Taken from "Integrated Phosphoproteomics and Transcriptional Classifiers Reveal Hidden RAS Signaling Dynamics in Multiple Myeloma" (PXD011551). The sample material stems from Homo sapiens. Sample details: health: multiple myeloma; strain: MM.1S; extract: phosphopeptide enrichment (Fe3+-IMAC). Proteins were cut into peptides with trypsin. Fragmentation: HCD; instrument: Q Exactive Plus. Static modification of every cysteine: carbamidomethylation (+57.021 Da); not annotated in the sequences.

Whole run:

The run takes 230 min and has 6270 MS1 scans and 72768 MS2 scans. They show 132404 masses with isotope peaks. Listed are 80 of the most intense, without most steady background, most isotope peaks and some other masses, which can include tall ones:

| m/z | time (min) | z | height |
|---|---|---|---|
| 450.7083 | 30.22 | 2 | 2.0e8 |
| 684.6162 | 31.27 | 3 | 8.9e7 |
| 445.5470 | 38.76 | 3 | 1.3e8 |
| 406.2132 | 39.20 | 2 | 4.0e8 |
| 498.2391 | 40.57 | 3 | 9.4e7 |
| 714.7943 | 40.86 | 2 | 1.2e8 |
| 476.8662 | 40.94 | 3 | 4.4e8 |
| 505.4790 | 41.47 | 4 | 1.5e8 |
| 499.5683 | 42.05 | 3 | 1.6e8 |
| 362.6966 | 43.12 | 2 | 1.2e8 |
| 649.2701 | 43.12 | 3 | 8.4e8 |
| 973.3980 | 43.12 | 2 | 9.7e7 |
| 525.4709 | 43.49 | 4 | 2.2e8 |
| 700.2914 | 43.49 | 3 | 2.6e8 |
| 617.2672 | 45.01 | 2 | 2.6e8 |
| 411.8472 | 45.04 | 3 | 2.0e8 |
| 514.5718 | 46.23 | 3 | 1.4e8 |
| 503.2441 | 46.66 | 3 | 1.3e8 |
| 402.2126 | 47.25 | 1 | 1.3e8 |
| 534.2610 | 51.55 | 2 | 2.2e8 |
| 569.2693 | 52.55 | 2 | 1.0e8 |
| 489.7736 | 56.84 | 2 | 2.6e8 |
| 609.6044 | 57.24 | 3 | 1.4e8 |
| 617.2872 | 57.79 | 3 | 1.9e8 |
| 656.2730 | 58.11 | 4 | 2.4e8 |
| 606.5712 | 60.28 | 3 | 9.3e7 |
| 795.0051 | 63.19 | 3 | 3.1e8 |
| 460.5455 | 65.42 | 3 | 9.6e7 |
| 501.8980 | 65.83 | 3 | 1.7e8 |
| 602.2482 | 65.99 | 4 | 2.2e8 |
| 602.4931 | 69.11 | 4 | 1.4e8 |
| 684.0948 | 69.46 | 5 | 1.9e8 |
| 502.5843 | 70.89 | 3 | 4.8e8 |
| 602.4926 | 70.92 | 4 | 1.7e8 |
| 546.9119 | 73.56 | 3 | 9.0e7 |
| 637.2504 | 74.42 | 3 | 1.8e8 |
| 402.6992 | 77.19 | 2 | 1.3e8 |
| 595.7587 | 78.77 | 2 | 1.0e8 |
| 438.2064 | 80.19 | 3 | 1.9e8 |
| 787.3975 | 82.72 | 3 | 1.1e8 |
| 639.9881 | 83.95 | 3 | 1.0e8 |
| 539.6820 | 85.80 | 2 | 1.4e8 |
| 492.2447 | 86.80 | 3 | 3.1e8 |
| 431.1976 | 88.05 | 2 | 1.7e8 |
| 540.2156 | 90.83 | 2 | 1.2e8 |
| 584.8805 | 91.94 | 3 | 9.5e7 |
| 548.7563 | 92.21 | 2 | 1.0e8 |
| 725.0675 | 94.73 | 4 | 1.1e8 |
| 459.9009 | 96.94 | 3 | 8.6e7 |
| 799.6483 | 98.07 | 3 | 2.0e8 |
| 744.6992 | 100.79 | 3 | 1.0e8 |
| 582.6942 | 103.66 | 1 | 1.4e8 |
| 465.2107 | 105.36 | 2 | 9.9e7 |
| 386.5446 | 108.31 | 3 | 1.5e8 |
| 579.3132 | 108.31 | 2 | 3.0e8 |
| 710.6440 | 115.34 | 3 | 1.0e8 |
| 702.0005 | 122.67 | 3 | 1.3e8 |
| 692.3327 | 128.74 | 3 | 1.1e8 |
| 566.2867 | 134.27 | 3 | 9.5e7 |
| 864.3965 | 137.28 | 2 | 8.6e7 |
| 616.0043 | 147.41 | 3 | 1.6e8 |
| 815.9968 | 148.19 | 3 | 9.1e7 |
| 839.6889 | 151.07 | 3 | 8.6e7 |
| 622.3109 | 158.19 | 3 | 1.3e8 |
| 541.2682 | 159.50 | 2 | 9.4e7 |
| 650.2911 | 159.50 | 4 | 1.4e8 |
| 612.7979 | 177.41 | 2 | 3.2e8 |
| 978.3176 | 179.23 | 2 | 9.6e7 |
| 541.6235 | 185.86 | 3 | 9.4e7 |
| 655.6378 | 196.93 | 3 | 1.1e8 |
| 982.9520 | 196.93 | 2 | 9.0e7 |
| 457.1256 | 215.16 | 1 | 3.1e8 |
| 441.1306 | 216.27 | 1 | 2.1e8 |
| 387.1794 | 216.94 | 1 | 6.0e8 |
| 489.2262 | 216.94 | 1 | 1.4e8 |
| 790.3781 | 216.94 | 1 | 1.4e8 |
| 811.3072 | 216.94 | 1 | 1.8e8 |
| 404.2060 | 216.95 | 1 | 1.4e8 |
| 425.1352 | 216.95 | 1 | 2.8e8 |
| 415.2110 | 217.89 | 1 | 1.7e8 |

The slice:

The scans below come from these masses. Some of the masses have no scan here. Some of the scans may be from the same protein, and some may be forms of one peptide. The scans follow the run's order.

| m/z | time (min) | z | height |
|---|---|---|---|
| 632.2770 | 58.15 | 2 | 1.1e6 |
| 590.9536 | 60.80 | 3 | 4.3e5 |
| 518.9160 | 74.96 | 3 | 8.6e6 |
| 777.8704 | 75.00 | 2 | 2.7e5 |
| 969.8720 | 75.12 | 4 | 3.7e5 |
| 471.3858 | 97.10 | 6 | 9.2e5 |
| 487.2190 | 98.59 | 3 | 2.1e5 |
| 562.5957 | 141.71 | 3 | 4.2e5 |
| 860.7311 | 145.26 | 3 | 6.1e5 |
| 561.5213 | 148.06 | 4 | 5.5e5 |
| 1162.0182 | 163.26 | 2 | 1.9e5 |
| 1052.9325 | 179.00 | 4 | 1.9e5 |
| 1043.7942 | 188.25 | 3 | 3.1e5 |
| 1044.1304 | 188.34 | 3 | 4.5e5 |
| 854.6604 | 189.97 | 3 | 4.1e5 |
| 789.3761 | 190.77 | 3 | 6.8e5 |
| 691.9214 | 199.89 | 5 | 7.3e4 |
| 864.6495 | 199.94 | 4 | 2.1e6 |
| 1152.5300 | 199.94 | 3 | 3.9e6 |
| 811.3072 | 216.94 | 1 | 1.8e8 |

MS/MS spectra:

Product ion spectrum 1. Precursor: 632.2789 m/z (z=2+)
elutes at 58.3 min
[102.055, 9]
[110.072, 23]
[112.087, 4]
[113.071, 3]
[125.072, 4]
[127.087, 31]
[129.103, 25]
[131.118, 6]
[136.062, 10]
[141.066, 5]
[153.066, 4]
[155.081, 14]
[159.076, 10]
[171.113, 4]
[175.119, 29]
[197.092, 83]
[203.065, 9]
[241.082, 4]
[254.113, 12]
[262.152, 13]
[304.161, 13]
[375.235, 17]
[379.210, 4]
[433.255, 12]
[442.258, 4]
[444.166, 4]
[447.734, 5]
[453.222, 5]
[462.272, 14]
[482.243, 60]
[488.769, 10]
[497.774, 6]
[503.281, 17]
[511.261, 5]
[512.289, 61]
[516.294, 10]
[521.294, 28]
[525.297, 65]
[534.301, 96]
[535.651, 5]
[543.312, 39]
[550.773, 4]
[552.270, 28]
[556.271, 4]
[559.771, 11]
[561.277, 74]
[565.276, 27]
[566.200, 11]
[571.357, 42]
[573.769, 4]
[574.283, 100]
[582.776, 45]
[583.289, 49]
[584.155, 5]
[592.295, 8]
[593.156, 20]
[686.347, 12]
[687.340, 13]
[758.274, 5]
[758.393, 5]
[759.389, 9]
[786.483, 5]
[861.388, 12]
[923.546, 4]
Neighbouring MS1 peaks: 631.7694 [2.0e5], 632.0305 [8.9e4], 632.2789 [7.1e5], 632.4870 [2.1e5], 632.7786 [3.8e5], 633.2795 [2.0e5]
Candidate sequences:
#1 TTS[Phospho]RS[Phospho]PVLSR	moderate
#2 T[Phospho]TSRS[Phospho]PVLSR	very weak
#3 TT[Phospho]SRS[Phospho]PVLSR	very weak
Positional isomers that this scan does not fully resolve.
Protein: Mitogen-activated protein kinase kinase kinase kinase 4 (MAP4K4, O95819)
Fragment ions for the first candidate:
112.087,imm R-NH3
175.119,y1
262.152,y2
375.235,y3
447.734,y7++
482.243,y8-H3PO4++
571.357,y5
583.289,p-H3PO4++

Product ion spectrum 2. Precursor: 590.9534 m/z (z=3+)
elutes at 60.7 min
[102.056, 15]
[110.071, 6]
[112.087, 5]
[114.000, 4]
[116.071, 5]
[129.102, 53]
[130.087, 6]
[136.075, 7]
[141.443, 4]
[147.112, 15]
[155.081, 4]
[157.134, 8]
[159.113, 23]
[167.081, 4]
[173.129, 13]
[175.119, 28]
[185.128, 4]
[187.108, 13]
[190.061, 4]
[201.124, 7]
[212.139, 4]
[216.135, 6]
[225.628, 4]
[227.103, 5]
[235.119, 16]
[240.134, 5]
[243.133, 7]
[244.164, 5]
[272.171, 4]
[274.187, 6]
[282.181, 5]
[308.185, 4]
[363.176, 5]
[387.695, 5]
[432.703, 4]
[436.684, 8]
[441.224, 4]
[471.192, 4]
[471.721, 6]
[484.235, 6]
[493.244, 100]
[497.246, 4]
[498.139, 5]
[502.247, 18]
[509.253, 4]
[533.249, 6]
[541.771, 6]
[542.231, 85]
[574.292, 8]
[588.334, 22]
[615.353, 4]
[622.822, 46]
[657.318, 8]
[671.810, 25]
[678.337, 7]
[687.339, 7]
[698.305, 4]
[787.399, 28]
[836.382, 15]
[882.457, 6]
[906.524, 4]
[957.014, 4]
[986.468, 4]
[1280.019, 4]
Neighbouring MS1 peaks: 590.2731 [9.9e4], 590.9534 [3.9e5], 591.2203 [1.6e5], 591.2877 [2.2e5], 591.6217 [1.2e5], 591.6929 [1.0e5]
Candidate sequences:
#1 VSLEPHQGPGT[Phospho]PESKK	strong
Fragment ions:
102.056,imm E
110.071,imm H
129.102,y1-H2O
130.087,y1-NH3
147.112,y1
155.081,int. GP
159.113,a2
173.129,int. SL-CO
187.108,b2
201.124,int. SL
216.135,int. SK
227.103,int. EP
235.119,int. PH
243.133,int. LE
282.181,b3-H2O
363.176,int. PHQ
387.695,b7-NH3++
493.244,b10-NH3++
574.292,y11-H3PO4++
588.334,y5
622.822,y12-H3PO4++
671.810,y12++
687.339,y13-H3PO4++
787.399,y15-H3PO4++
836.382,y15++

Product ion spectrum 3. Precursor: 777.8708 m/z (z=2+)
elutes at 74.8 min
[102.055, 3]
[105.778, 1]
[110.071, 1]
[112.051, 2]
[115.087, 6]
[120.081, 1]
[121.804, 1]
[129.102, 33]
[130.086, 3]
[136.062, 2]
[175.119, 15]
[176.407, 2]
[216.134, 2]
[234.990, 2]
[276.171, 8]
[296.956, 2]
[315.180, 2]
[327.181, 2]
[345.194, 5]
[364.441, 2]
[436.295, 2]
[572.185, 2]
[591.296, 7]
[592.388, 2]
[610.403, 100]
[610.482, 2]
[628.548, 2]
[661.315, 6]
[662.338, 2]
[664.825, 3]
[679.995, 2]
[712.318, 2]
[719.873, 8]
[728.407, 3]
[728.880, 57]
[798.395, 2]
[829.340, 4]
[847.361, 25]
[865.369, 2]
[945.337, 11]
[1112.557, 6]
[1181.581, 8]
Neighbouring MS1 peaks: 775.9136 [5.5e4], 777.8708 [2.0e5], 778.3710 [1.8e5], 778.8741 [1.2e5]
Candidate sequences:
#1 KFS[Phospho]AGGDSDPPLKR	strong
Protein: Zinc finger CCCH domain-containing protein 11A (ZC3H11A, O75152)
Fragment ions:
120.081,imm F
175.119,y1
276.171,b2
345.194,b3-H3PO4
436.295,int. PPLK
591.296,y12-H3PO4++
610.403,y5
728.880,p-H3PO4++
847.361,b9-H3PO4
945.337,b9
1181.581,y12-H3PO4

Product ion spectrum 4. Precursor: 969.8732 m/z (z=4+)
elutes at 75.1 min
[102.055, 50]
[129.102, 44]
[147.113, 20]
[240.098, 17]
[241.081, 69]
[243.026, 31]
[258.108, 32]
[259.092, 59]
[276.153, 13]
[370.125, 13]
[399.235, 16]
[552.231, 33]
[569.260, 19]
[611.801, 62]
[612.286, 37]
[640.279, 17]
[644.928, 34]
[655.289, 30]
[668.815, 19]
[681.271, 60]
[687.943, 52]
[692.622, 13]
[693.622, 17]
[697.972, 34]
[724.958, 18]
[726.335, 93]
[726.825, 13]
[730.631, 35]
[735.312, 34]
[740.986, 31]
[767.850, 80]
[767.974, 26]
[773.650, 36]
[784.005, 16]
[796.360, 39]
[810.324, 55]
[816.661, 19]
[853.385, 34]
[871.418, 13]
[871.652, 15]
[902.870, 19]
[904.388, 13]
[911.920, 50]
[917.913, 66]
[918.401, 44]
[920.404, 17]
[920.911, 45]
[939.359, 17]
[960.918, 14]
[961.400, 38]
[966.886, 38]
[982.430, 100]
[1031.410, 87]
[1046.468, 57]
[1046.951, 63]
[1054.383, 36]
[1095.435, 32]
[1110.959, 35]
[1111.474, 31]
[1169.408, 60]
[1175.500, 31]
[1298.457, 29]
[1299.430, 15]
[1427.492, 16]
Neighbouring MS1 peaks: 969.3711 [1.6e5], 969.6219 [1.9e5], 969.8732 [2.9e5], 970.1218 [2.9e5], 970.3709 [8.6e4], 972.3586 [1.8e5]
Candidate sequences:
#1 RLEGTEHRQDNDT[Phospho]GNEEQEEEEDDEEEM[Oxidation]EEK isolated at M+2	very strong
Protein: Probable ATP-dependent RNA helicase DDX10 (DDX10, Q13206)
Fragment ions:
102.055,imm E
129.102,y1-H2O
147.113,y1
240.098,int. EQ-H2O
241.081,int. EE-H2O
258.108,int. EQ
259.092,int. EE
276.153,y2
399.235,b3
552.231,y4
611.801,b10++
644.928,b16+++
668.815,b11++
681.271,y5
687.943,b17+++
726.335,b12++
730.631,b18+++
767.850,b13-H3PO4++
773.650,b19+++
796.360,b14-H3PO4++
810.324,y6
816.661,b20+++
853.385,b15-H3PO4++
917.913,b16-H3PO4++
939.359,y7
966.886,b16++
982.430,b17-H3PO4++
1031.410,b17++
1046.468,b18-H3PO4++
1054.383,y8
1095.435,b18++
1110.959,b19-H3PO4++
1169.408,y9
1175.500,b20-H3PO4++
1298.457,y10
1427.492,y11

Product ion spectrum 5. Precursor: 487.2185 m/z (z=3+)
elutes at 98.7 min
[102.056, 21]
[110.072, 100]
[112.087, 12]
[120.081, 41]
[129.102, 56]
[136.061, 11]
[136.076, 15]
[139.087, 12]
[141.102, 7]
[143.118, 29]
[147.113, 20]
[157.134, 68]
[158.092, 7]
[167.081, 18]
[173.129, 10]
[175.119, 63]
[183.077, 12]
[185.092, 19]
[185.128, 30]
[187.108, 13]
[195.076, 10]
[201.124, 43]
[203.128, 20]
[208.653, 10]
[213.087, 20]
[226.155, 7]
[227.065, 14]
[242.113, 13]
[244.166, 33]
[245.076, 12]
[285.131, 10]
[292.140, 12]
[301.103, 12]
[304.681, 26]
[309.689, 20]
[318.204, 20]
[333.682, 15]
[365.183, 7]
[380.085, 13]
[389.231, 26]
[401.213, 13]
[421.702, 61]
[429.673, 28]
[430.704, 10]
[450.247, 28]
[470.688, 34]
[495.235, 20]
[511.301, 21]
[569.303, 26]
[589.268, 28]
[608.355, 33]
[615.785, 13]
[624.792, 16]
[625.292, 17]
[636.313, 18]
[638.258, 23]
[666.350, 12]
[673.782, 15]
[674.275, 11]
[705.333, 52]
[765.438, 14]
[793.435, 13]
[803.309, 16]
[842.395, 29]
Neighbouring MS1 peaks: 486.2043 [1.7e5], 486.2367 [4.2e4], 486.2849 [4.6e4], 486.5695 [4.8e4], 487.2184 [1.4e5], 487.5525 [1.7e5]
Candidate sequences:
#1 LASTFHS[Phospho]TSCLR	strong
#2 LASTFHSTS[Phospho]CLR	very weak
Positional isomers that this scan does not fully resolve.
Protein: Ubiquitin-associated protein 1 (UBAP1, Q9NZ09)
Fragment ions for the first candidate:
110.072,imm H
112.087,imm R-NH3
120.081,imm F
157.134,a2
158.092,y1-NH3
175.119,y1
185.128,b2
244.166,a3
421.702,y7-H3PO4++
470.688,y7++
495.235,y8-H3PO4++
589.268,y10-H3PO4++
624.792,y11-H3PO4++
625.292,y11-H3PO4++ 13C
636.313,y5
638.258,y10++
673.782,y11++
705.333,y6-H3PO4
803.309,y6
842.395,y7-H3PO4

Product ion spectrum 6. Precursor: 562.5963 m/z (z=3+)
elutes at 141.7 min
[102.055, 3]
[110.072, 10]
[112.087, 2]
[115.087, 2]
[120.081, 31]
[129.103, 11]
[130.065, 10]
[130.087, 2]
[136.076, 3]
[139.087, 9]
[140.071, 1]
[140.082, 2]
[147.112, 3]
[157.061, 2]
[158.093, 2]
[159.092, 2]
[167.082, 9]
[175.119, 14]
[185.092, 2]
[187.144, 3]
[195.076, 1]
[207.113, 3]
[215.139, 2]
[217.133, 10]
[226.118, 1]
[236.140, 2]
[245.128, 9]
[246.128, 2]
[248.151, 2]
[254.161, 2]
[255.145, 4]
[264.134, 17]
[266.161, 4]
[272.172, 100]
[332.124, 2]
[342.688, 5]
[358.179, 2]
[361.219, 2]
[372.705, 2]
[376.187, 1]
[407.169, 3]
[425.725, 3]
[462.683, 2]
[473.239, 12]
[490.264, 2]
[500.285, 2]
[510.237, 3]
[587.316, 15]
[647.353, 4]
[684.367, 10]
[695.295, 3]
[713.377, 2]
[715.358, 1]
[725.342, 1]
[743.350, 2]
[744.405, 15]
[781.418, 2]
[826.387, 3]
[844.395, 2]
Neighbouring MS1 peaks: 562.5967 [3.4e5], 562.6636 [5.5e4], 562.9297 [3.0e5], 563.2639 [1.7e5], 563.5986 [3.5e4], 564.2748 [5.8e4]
Candidate sequences:
#1 HKSSSSFT[Phospho]PFIDPR	weak
#2 HKSSSS[Phospho]FTPFIDPR	very weak
#3 HKS[Phospho]SSSFTPFIDPR	very weak
#4 HKSSS[Phospho]SFTPFIDPR	very weak
Positional isomers that this scan does not fully resolve.
Protein: Mitogen-activated protein kinase kinase kinase kinase 4 (MAP4K4, O95819)
Fragment ions for the first candidate:
110.072,imm H
112.087,imm R-NH3
120.081,imm F
158.093,y1-NH3
175.119,y1
217.133,int. PF-CO
245.128,int. PF
248.151,b2-H2O
254.161,y2-H2O
255.145,y2-NH3
264.134,b5++
266.161,b2
272.172,y2
372.705,y6++
376.187,int. FID
462.683,b8-H2O++
473.239,int. PFID
500.285,y4
647.353,y5
743.350,b7-H2O
744.405,y6
844.395,b8-H3PO4

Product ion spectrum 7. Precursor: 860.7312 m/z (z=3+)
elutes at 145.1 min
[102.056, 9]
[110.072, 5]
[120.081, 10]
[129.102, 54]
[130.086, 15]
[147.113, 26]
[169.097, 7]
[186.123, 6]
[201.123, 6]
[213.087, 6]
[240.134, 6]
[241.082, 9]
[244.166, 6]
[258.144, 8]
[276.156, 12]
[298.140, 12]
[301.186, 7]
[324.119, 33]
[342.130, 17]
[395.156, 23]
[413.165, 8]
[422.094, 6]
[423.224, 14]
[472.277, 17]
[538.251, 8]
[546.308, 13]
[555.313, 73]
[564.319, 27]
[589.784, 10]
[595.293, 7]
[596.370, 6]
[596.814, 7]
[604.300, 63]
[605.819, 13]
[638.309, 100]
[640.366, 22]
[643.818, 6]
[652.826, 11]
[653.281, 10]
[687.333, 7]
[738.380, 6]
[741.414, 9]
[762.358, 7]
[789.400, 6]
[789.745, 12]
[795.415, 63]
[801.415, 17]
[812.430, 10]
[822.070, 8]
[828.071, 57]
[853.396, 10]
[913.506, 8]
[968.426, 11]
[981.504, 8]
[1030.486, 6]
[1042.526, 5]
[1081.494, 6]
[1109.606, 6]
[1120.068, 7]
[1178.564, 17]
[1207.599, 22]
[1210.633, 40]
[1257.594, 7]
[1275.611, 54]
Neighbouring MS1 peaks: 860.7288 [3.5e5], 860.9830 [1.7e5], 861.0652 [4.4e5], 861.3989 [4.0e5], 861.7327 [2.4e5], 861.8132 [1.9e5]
Candidate sequences:
#1 TRRLS[Phospho]S[Phospho]ASTGKPPLSVEDDFEK	very weak
#2 TRRLS[Phospho]SAS[Phospho]TGKPPLSVEDDFEK	very weak
#3 TRRLSS[Phospho]AS[Phospho]TGKPPLSVEDDFEK	very weak
#4 TRRLS[Phospho]SAST[Phospho]GKPPLSVEDDFEK	very weak
Positional isomers that this scan does not fully resolve.
Protein: Zinc finger CCCH domain-containing protein 11A (ZC3H11A, O75152) (or a close relative), if the peptide is right
Fragment ions for the first candidate:
102.056,imm E
120.081,imm F
129.102,y1-H2O
130.086,y1-NH3
147.113,y1
186.123,int. GK
201.123,int. LS
258.144,y2-H2O
276.156,y2
423.224,y3
538.251,y4
589.784,y10++
604.300,b11-H3PO4++
638.309,y11++
652.826,b12-H3PO4++
653.281,y5
801.415,b15-H3PO4++
828.071,p-H3PO4+++
968.426,y8
1030.486,b19-H3PO4++
1178.564,y10
1207.599,b11-H3PO4
1257.594,y11-H2O
1275.611,y11

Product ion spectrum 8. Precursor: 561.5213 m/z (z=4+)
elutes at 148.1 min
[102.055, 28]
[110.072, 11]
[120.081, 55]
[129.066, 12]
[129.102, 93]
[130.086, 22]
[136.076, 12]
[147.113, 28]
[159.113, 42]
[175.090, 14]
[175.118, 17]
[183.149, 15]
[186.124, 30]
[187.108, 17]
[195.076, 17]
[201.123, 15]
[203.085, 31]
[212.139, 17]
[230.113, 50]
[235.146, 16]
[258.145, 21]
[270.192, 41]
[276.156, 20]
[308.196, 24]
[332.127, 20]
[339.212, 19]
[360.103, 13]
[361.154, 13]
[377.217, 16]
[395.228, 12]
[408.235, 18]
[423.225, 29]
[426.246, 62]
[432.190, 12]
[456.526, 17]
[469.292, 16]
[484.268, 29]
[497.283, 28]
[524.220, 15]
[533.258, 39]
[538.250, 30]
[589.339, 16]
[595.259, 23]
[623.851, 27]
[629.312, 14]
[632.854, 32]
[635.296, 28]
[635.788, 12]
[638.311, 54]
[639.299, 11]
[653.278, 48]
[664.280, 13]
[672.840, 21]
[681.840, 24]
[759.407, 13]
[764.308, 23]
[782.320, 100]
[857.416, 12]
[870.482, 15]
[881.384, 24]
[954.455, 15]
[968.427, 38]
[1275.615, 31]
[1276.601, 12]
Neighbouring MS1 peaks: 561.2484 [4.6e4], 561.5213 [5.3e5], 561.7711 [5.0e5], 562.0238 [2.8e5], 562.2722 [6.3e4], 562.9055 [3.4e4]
Candidate sequences:
#1 RLS[Phospho]SASTGKPPLSVEDDFEK	moderate
#2 RLSS[Phospho]ASTGKPPLSVEDDFEK	very weak
Positional isomers that this scan does not fully resolve.
Protein: Zinc finger CCCH domain-containing protein 11A (ZC3H11A, O75152) (or a close relative)
Fragment ions for the first candidate:
102.055,imm E
120.081,imm F
129.102,y1-H2O
130.086,y1-NH3
147.113,y1
159.113,int. SV-CO
186.124,int. GK
187.108,int. SV
201.123,int. LS
258.145,y2-H2O
270.192,b2
276.156,y2
308.196,int. PPL
339.212,b3-H3PO4
360.103,int. EDD
395.228,int. PPLS
423.225,y3
426.246,b4-H3PO4
432.190,y7-H2O++
484.268,b10-H3PO4++
497.283,b5-H3PO4
524.220,b4
533.258,b10++
538.250,y4
589.339,b12-H3PO4++
595.259,b5
632.854,b13-H3PO4++
638.311,y11++
653.278,y5
664.280,b6-H2O
672.840,b13-H2O++
681.840,b13++
764.308,y6-H2O
782.320,y6
870.482,b9-H3PO4
881.384,y7
968.427,y8
1275.615,y11

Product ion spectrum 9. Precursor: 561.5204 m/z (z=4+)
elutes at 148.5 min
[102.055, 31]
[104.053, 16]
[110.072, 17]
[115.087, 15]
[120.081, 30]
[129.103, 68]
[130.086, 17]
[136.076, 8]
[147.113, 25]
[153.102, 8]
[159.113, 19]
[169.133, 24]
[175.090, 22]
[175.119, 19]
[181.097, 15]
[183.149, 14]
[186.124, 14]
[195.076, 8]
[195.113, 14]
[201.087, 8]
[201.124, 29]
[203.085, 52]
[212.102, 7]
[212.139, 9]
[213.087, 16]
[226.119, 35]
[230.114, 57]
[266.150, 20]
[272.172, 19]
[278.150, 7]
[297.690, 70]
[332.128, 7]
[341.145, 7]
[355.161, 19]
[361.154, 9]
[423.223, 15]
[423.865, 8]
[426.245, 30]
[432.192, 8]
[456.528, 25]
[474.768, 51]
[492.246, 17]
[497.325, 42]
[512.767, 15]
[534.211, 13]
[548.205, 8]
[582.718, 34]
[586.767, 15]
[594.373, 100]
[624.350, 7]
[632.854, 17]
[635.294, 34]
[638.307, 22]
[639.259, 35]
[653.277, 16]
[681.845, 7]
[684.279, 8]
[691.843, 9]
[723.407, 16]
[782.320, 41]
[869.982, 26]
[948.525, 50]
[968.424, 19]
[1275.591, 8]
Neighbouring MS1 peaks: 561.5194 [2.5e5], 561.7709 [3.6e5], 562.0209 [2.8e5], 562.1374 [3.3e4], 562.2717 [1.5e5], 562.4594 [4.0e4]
Candidate sequences:
#1 RLS[Phospho]SASTGKPPLSVEDDFEK	very weak
#2 RLSSAS[Phospho]TGKPPLSVEDDFEK	very weak
#3 RLSS[Phospho]ASTGKPPLSVEDDFEK	very weak
#4 RLSSAST[Phospho]GKPPLSVEDDFEK	very weak
Positional isomers that this scan does not fully resolve.
Protein: Zinc finger CCCH domain-containing protein 11A (ZC3H11A, O75152) (or a close relative)
Fragment ions for the first candidate:
102.055,imm E
120.081,imm F
129.103,y1-H2O
130.086,y1-NH3
147.113,y1
423.223,y3
426.245,b4-H3PO4
432.192,y7-H2O++
632.854,b13-H3PO4++
638.307,y11++
653.277,y5
681.845,b13++
782.320,y6
968.424,y8

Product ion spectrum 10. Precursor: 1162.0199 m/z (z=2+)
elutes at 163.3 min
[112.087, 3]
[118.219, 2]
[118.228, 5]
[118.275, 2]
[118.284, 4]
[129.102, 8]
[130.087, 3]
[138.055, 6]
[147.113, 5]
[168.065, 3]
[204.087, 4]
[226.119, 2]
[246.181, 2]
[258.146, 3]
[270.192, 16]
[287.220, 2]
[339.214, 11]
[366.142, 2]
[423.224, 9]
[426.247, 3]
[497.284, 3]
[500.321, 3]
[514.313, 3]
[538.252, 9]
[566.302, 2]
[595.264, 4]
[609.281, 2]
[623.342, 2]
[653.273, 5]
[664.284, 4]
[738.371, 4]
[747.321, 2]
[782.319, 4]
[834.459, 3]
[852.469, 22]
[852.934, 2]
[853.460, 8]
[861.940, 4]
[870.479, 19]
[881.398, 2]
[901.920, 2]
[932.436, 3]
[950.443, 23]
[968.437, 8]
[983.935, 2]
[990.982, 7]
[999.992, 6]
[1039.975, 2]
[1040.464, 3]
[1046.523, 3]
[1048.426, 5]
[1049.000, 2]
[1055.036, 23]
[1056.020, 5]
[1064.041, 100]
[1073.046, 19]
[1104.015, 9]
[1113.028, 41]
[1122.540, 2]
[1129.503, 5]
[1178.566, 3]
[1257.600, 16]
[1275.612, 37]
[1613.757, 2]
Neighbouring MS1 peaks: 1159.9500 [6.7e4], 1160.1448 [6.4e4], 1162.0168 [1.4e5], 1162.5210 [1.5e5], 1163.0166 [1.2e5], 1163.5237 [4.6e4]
Candidate sequences:
#1 RLS[Phospho]SAS[Phospho]TGKPPLSVEDDFEK	moderate
#2 RLSS[Phospho]AS[Phospho]TGKPPLSVEDDFEK	very weak
#3 RLS[Phospho]SAST[Phospho]GKPPLSVEDDFEK	very weak
Positional isomers that this scan does not fully resolve.
Protein: Zinc finger CCCH domain-containing protein 11A (ZC3H11A, O75152) (or a close relative)
Fragment ions for the first candidate:
112.087,imm R-NH3
129.102,y1-H2O
130.087,y1-NH3
147.113,y1
258.146,y2-H2O
270.192,b2
339.214,b3-H3PO4
423.224,y3
426.247,b4-H3PO4
497.284,b5-H3PO4
538.252,y4
595.264,b5
623.342,int. PPLSVE
653.273,y5
664.284,b6-H3PO4
782.319,y6
881.398,y7
901.920,b17-H3PO4++
950.443,b9-H3PO4
968.437,y8
1039.975,b19-H3PO4++
1048.426,b9
1113.028,p-H3PO4++
1178.566,y10
1257.600,y11-H2O
1275.612,y11

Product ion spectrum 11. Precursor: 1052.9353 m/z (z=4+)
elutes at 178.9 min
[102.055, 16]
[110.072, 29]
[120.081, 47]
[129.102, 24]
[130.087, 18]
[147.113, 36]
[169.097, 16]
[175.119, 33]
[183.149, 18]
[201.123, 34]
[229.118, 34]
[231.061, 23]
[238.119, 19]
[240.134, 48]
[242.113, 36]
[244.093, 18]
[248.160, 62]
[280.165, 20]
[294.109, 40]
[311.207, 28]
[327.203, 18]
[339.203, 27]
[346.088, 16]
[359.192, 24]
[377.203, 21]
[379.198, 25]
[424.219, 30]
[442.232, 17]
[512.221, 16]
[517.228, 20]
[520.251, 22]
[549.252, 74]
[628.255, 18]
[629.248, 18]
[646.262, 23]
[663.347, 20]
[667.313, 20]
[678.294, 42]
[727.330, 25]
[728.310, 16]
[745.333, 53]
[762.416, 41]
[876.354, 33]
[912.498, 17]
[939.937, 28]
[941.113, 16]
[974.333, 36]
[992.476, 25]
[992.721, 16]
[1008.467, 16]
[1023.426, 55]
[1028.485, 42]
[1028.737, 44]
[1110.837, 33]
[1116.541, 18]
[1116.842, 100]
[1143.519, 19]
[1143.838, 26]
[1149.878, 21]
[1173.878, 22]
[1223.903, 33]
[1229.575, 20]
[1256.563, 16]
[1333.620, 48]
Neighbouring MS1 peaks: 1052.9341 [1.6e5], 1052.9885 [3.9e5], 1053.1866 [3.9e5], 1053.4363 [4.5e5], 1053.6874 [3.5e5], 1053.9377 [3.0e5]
Candidate sequences:
#1 VESSENVPSPTHPPVVINAADDDEDDDDQFS[Phospho]EEGDETK	strong
Protein: Zinc finger CCCH domain-containing protein 11A (ZC3H11A, O75152)
Fragment ions:
102.055,imm E
110.072,imm H
120.081,imm F
129.102,y1-H2O
130.087,y1-NH3
147.113,y1
201.123,a2
229.118,b2
248.160,y2
327.203,int. VIN
346.088,int. DDD
359.192,y3-H2O
377.203,y3
512.221,y9-H3PO4++
520.251,int. PSPTH
549.252,y5
628.255,b6-H2O
646.262,b6
678.294,y6
727.330,b7-H2O
728.310,b7-NH3
745.333,b7
876.354,y8-H3PO4
974.333,y8
1008.467,b10-H2O
1023.426,y9-H3PO4

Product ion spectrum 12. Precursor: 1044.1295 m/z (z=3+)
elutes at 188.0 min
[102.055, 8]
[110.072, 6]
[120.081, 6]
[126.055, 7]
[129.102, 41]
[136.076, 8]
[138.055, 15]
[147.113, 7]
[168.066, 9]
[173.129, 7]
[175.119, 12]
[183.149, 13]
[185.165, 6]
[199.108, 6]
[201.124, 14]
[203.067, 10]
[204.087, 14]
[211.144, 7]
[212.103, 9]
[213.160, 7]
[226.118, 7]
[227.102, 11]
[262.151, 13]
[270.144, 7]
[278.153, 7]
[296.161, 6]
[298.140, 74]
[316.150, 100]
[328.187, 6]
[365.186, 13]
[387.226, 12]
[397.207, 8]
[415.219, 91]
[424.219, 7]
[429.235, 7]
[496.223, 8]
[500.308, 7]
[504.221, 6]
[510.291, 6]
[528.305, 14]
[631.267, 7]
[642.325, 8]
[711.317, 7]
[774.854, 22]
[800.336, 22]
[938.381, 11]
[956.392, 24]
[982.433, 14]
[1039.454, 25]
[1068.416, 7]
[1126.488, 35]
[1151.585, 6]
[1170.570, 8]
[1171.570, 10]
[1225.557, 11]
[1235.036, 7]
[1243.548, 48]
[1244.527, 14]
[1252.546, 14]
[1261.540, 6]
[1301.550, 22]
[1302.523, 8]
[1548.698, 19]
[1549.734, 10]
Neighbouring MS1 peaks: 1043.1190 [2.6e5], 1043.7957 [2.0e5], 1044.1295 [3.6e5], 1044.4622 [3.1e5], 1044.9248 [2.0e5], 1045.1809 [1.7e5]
Candidate sequences:
#1 DSLVLPPTQSSSDSS[Phospho]PPEVSGPSSSQMSMK isolated at M+1	very weak
#2 DSLVLPPTQS[Phospho]SSDSSPPEVSGPSSSQMSMK isolated at M+1	very weak
#3 DSLVLPPTQSS[Phospho]SDSSPPEVSGPSSSQMSMK isolated at M+1	very weak
#4 DSLVLPPTQSSS[Phospho]DSSPPEVSGPSSSQMSMK isolated at M+1	very weak
Positional isomers that this scan does not fully resolve.
Protein: Zinc finger CCCH domain-containing protein 11A (ZC3H11A, O75152) (or a close relative), if the peptide is right
Fragment ions for the first candidate:
102.055,imm E
129.102,y1-H2O
147.113,y1
173.129,int. SL-CO
183.149,int. LP-CO
185.165,int. LV-CO
199.108,int. PT
201.124,int. SL
203.067,b2
211.144,int. LP
213.160,int. LV
227.102,int. PE
278.153,y2
296.161,int. PPT
298.140,b3-H2O
316.150,b3
365.186,y3
387.226,a4
397.207,b4-H2O
415.219,b4
424.219,int. PPTQ
496.223,y4
500.308,a5
510.291,b5-H2O
528.305,b5
711.317,y6
774.854,y15++
982.433,y9
1039.454,y10
1126.488,y11
1225.557,y12
1252.546,y25-H3PO4++
1301.550,y25++
1548.698,y15

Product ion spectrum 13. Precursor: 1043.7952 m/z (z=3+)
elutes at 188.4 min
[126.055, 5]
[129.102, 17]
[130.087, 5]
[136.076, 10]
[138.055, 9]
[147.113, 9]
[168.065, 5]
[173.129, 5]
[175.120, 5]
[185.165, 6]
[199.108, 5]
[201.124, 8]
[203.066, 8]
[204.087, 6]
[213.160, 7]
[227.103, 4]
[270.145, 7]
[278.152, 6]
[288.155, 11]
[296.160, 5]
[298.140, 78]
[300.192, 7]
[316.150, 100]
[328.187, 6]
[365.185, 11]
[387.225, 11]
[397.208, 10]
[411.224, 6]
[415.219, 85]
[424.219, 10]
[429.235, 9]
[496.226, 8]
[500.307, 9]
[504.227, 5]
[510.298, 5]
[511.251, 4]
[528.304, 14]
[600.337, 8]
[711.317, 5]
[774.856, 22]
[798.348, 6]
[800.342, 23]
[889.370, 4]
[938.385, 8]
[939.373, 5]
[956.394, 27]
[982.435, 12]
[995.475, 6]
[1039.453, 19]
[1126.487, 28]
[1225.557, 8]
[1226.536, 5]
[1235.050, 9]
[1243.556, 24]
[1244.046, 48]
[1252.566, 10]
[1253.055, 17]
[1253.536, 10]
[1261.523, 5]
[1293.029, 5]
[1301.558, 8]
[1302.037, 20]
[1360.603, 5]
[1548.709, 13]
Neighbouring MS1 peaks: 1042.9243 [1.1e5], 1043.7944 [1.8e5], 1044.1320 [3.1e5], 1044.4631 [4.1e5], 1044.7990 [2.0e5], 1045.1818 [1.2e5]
Candidate sequences:
#1 DSLVLPPTQSSSDSS[Phospho]PPEVSGPSSSQMSMK	very weak
#2 DSLVLPPTQS[Phospho]SSDSSPPEVSGPSSSQMSMK	very weak
#3 DSLVLPPTQSS[Phospho]SDSSPPEVSGPSSSQMSMK	very weak
#4 DSLVLPPTQSSS[Phospho]DSSPPEVSGPSSSQMSMK	very weak
Positional isomers that this scan does not fully resolve.
Protein: Zinc finger CCCH domain-containing protein 11A (ZC3H11A, O75152) (or a close relative), if the peptide is right
Fragment ions for the first candidate:
129.102,y1-H2O
130.087,y1-NH3
147.113,y1
173.129,int. SL-CO
185.165,int. LV-CO
199.108,int. PT
201.124,int. SL
203.066,b2
213.160,int. LV
227.103,int. PE
278.152,y2
288.155,a3
296.160,int. PPT
298.140,b3-H2O
300.192,int. SLV
316.150,b3
365.185,y3
387.225,a4
397.208,b4-H2O
415.219,b4
424.219,int. PPTQ
496.226,y4
500.307,a5
510.298,b5-H2O
511.251,int. PPTQS
528.304,b5
711.317,y6
774.856,y15++
798.348,y7
982.435,y9
1039.453,y10
1126.487,y11
1225.557,y12
1293.029,y25-NH3++
1548.709,y15

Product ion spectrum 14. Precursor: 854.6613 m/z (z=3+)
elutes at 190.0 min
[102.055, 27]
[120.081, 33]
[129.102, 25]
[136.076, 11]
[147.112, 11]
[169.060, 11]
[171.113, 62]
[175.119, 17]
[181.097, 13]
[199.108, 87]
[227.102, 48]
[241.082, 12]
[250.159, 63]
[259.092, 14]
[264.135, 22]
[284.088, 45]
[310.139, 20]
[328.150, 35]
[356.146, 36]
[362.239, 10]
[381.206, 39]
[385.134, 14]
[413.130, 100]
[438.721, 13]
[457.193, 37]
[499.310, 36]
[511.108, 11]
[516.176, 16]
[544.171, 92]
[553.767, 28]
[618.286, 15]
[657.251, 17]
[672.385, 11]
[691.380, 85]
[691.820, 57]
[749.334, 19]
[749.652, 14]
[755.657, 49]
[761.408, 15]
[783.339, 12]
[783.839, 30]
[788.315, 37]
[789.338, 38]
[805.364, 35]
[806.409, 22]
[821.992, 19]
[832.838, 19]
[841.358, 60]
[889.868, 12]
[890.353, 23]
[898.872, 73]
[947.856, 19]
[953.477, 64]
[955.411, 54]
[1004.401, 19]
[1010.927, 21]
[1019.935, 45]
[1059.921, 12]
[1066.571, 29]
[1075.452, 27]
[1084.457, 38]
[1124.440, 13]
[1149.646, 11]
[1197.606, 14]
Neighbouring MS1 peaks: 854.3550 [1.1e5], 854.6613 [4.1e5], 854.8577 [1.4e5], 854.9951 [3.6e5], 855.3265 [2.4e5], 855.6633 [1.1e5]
Candidate sequences:
#1 TPEELDDS[Phospho]DFETEDFDVRS[Phospho]R	very strong
Protein: Catenin alpha-1 (CTNNA1, P35221)
Fragment ions:
102.055,imm E
120.081,imm F
171.113,a2
175.119,y1
181.097,b2-H2O
199.108,b2
250.159,y4-H3PO4++
310.139,b3-H2O
328.150,b3
356.146,int. PEE
381.206,y6-H3PO4++
438.721,y7-H3PO4++
457.193,b4
499.310,y4-H3PO4
553.767,y9-H3PO4++
618.286,y10-H3PO4++
691.820,y11-H3PO4++
749.334,y12-H3PO4++
761.408,y6-H3PO4
821.992,p-H3PO4+++
832.838,y13-H3PO4++
841.358,y6-H2O
890.353,y14-H3PO4++
947.856,y15-H3PO4++
1004.401,y16-H3PO4++

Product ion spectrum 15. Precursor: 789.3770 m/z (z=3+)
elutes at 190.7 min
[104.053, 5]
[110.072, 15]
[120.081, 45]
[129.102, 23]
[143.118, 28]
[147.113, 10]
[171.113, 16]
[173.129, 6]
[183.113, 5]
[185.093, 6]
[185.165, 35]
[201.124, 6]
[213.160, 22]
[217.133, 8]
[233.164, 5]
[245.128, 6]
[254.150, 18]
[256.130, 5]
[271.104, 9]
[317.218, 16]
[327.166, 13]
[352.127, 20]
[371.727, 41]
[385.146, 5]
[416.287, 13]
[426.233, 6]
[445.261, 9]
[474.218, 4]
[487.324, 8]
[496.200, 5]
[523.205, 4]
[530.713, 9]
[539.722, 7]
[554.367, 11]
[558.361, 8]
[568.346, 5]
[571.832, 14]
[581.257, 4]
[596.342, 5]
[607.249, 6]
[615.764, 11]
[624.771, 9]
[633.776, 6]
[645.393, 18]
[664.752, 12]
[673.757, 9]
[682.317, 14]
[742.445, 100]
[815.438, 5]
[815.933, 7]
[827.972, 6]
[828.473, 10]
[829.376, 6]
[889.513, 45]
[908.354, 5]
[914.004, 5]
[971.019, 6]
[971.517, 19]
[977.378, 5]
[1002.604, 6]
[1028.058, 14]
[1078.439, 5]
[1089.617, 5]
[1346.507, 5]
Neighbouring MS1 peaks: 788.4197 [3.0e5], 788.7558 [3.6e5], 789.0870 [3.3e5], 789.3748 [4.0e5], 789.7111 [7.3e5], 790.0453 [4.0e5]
Candidate sequences:
#1 AVT[Phospho]PENHESMTSIFPSAAVGLK	strong
#2 AVTPENHES[Phospho]MTSIFPSAAVGLK	very weak
Positional isomers that this scan does not fully resolve.
Protein: NEDD4-binding protein 2 (N4BP2, Q86UW6)
Fragment ions for the first candidate:
104.053,imm M
110.072,imm H
120.081,imm F
129.102,y1-H2O
143.118,a2
147.113,y1
171.113,b2
173.129,int. SI-CO
183.113,int. SI-H2O
185.093,int. PS
201.124,int. SI
217.133,int. FP-CO
245.128,int. FP
254.150,b3-H3PO4
256.130,int. PSA
317.218,y3
327.166,int. PSAA
352.127,b3
371.727,y8++
416.287,y4
426.233,int. PSAAV
445.261,y9++
474.218,b9-H3PO4++
487.324,y5
523.205,b9++
558.361,y6
607.249,int. PENHE
633.776,b12-H3PO4++
645.393,y7
673.757,b12-H2O++
742.445,y8
889.513,y9
1002.604,y10
1346.507,b12-H2O

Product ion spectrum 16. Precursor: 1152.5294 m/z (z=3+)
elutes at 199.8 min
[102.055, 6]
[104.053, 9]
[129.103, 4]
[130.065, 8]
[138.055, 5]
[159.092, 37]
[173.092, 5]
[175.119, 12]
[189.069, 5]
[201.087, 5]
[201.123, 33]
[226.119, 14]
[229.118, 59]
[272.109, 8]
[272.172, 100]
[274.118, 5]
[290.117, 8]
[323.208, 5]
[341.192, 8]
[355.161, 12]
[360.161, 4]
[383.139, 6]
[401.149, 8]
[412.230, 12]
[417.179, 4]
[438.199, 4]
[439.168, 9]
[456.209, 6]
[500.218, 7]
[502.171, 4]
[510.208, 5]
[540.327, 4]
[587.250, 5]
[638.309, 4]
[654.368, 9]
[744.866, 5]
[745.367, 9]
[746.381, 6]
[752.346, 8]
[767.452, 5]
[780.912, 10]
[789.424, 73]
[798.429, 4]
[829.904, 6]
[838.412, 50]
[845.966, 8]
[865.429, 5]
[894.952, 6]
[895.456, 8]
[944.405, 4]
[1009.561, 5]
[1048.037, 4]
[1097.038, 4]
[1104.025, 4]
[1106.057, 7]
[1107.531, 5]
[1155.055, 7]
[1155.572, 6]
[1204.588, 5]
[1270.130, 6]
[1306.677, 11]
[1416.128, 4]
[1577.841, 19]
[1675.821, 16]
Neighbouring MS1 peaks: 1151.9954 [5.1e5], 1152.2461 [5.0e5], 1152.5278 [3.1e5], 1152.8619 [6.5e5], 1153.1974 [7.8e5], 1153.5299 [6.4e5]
Candidate sequences:
#1 VEMGTSSQNDVDMSWIPQETLNQINKAS[Phospho]PR	strong
Protein: Translocon-associated protein subunit alpha (SSR1, P43307)
Fragment ions:
102.055,imm E
104.053,imm M
159.092,imm W
175.119,y1
189.069,int. MG
201.123,a2
226.119,int. PQ
229.118,b2
272.172,y2
274.118,int. SW
290.117,int. MGT
341.192,y3-H3PO4
355.161,int. PQE
360.161,b3
412.230,y4-H3PO4
417.179,b4
439.168,y3
456.209,int. PQET
500.218,b5-H2O
510.208,y4
540.327,y5-H3PO4
587.250,b6-H2O
638.309,y5
654.368,y6-H3PO4
752.346,y6
767.452,y7-H3PO4
789.424,y14-H3PO4++
829.904,y14-NH3++
838.412,y14++
845.966,y15-H3PO4++
865.429,y7
894.952,y15++
895.456,y15++ 13C
1009.561,y9-H3PO4
1048.037,y18-H3PO4++
1097.038,y18++
1107.531,y9
1577.841,y14-H3PO4
1675.821,y14

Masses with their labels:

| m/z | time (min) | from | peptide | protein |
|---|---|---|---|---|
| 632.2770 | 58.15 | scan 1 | TTS[Phospho]RS[Phospho]PVLSR (site uncertain) | MAP4K4 |
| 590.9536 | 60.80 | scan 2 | VSLEPHQGPGT[Phospho]PESKK | - |
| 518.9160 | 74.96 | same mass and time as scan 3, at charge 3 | KFS[Phospho]AGGDSDPPLKR | ZC3H11A |
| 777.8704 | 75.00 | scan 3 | KFS[Phospho]AGGDSDPPLKR | ZC3H11A |
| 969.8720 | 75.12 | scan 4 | RLEGTEHRQDNDT[Phospho]GNEEQEEEEDDEEEM[Oxidation]EEK isolated at M+2 | DDX10 |
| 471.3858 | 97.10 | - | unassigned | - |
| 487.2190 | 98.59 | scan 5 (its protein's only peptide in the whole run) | LASTFHS[Phospho]TSCLR (site uncertain) | UBAP1 (rests on one peptide) |
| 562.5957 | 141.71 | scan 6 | HKSSSSFT[Phospho]PFIDPR (site uncertain) | MAP4K4 |
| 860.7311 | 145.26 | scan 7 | TRRLS[Phospho]S[Phospho]ASTGKPPLSVEDDFEK (only a guess) | ZC3H11A (or a close relative), if the peptide is right |
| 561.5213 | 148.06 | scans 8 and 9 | RLS[Phospho]SASTGKPPLSVEDDFEK (site uncertain) | ZC3H11A (or a close relative) |
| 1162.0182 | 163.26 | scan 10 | RLS[Phospho]SAS[Phospho]TGKPPLSVEDDFEK (site uncertain) | ZC3H11A (or a close relative) |
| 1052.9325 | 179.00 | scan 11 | VESSENVPSPTHPPVVINAADDDEDDDDQFS[Phospho]EEGDETK | ZC3H11A |
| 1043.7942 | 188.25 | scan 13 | DSLVLPPTQSSSDSS[Phospho]PPEVSGPSSSQMSMK (only a guess) | ZC3H11A (or a close relative), if the peptide is right |
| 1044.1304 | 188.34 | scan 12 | DSLVLPPTQSSSDSS[Phospho]PPEVSGPSSSQMSMK isolated at M+1 (only a guess) | ZC3H11A (or a close relative), if the peptide is right |
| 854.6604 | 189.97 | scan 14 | TPEELDDS[Phospho]DFETEDFDVRS[Phospho]R | CTNNA1 |
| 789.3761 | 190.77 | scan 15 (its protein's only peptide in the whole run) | AVT[Phospho]PENHESMTSIFPSAAVGLK (site uncertain) | N4BP2 (rests on one peptide) |
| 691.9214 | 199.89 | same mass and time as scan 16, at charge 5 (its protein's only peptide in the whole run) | VEMGTSSQNDVDMSWIPQETLNQINKAS[Phospho]PR | SSR1 (rests on one peptide) |
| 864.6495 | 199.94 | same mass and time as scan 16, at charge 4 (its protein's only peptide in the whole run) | VEMGTSSQNDVDMSWIPQETLNQINKAS[Phospho]PR | SSR1 (rests on one peptide) |
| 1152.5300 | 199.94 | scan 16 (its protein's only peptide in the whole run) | VEMGTSSQNDVDMSWIPQETLNQINKAS[Phospho]PR | SSR1 (rests on one peptide) |
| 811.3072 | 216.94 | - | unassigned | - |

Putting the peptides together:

- Scans 1 and 6: 2 peptides of Mitogen-activated protein kinase kinase kinase kinase 4 (MAP4K4, O95819). These scans cover residues 627-636 and 850-863 of its 1239 residues.
- Scans 3, 8, 9, 10 and 11: 3 peptides of Zinc finger CCCH domain-containing protein 11A (ZC3H11A, O75152). These scans cover residues 141-178, 288-301 and 756-775 of its 810 residues. 1 of the peptides could also come from a close relative. Scans 7, 12 and 13 may belong here too.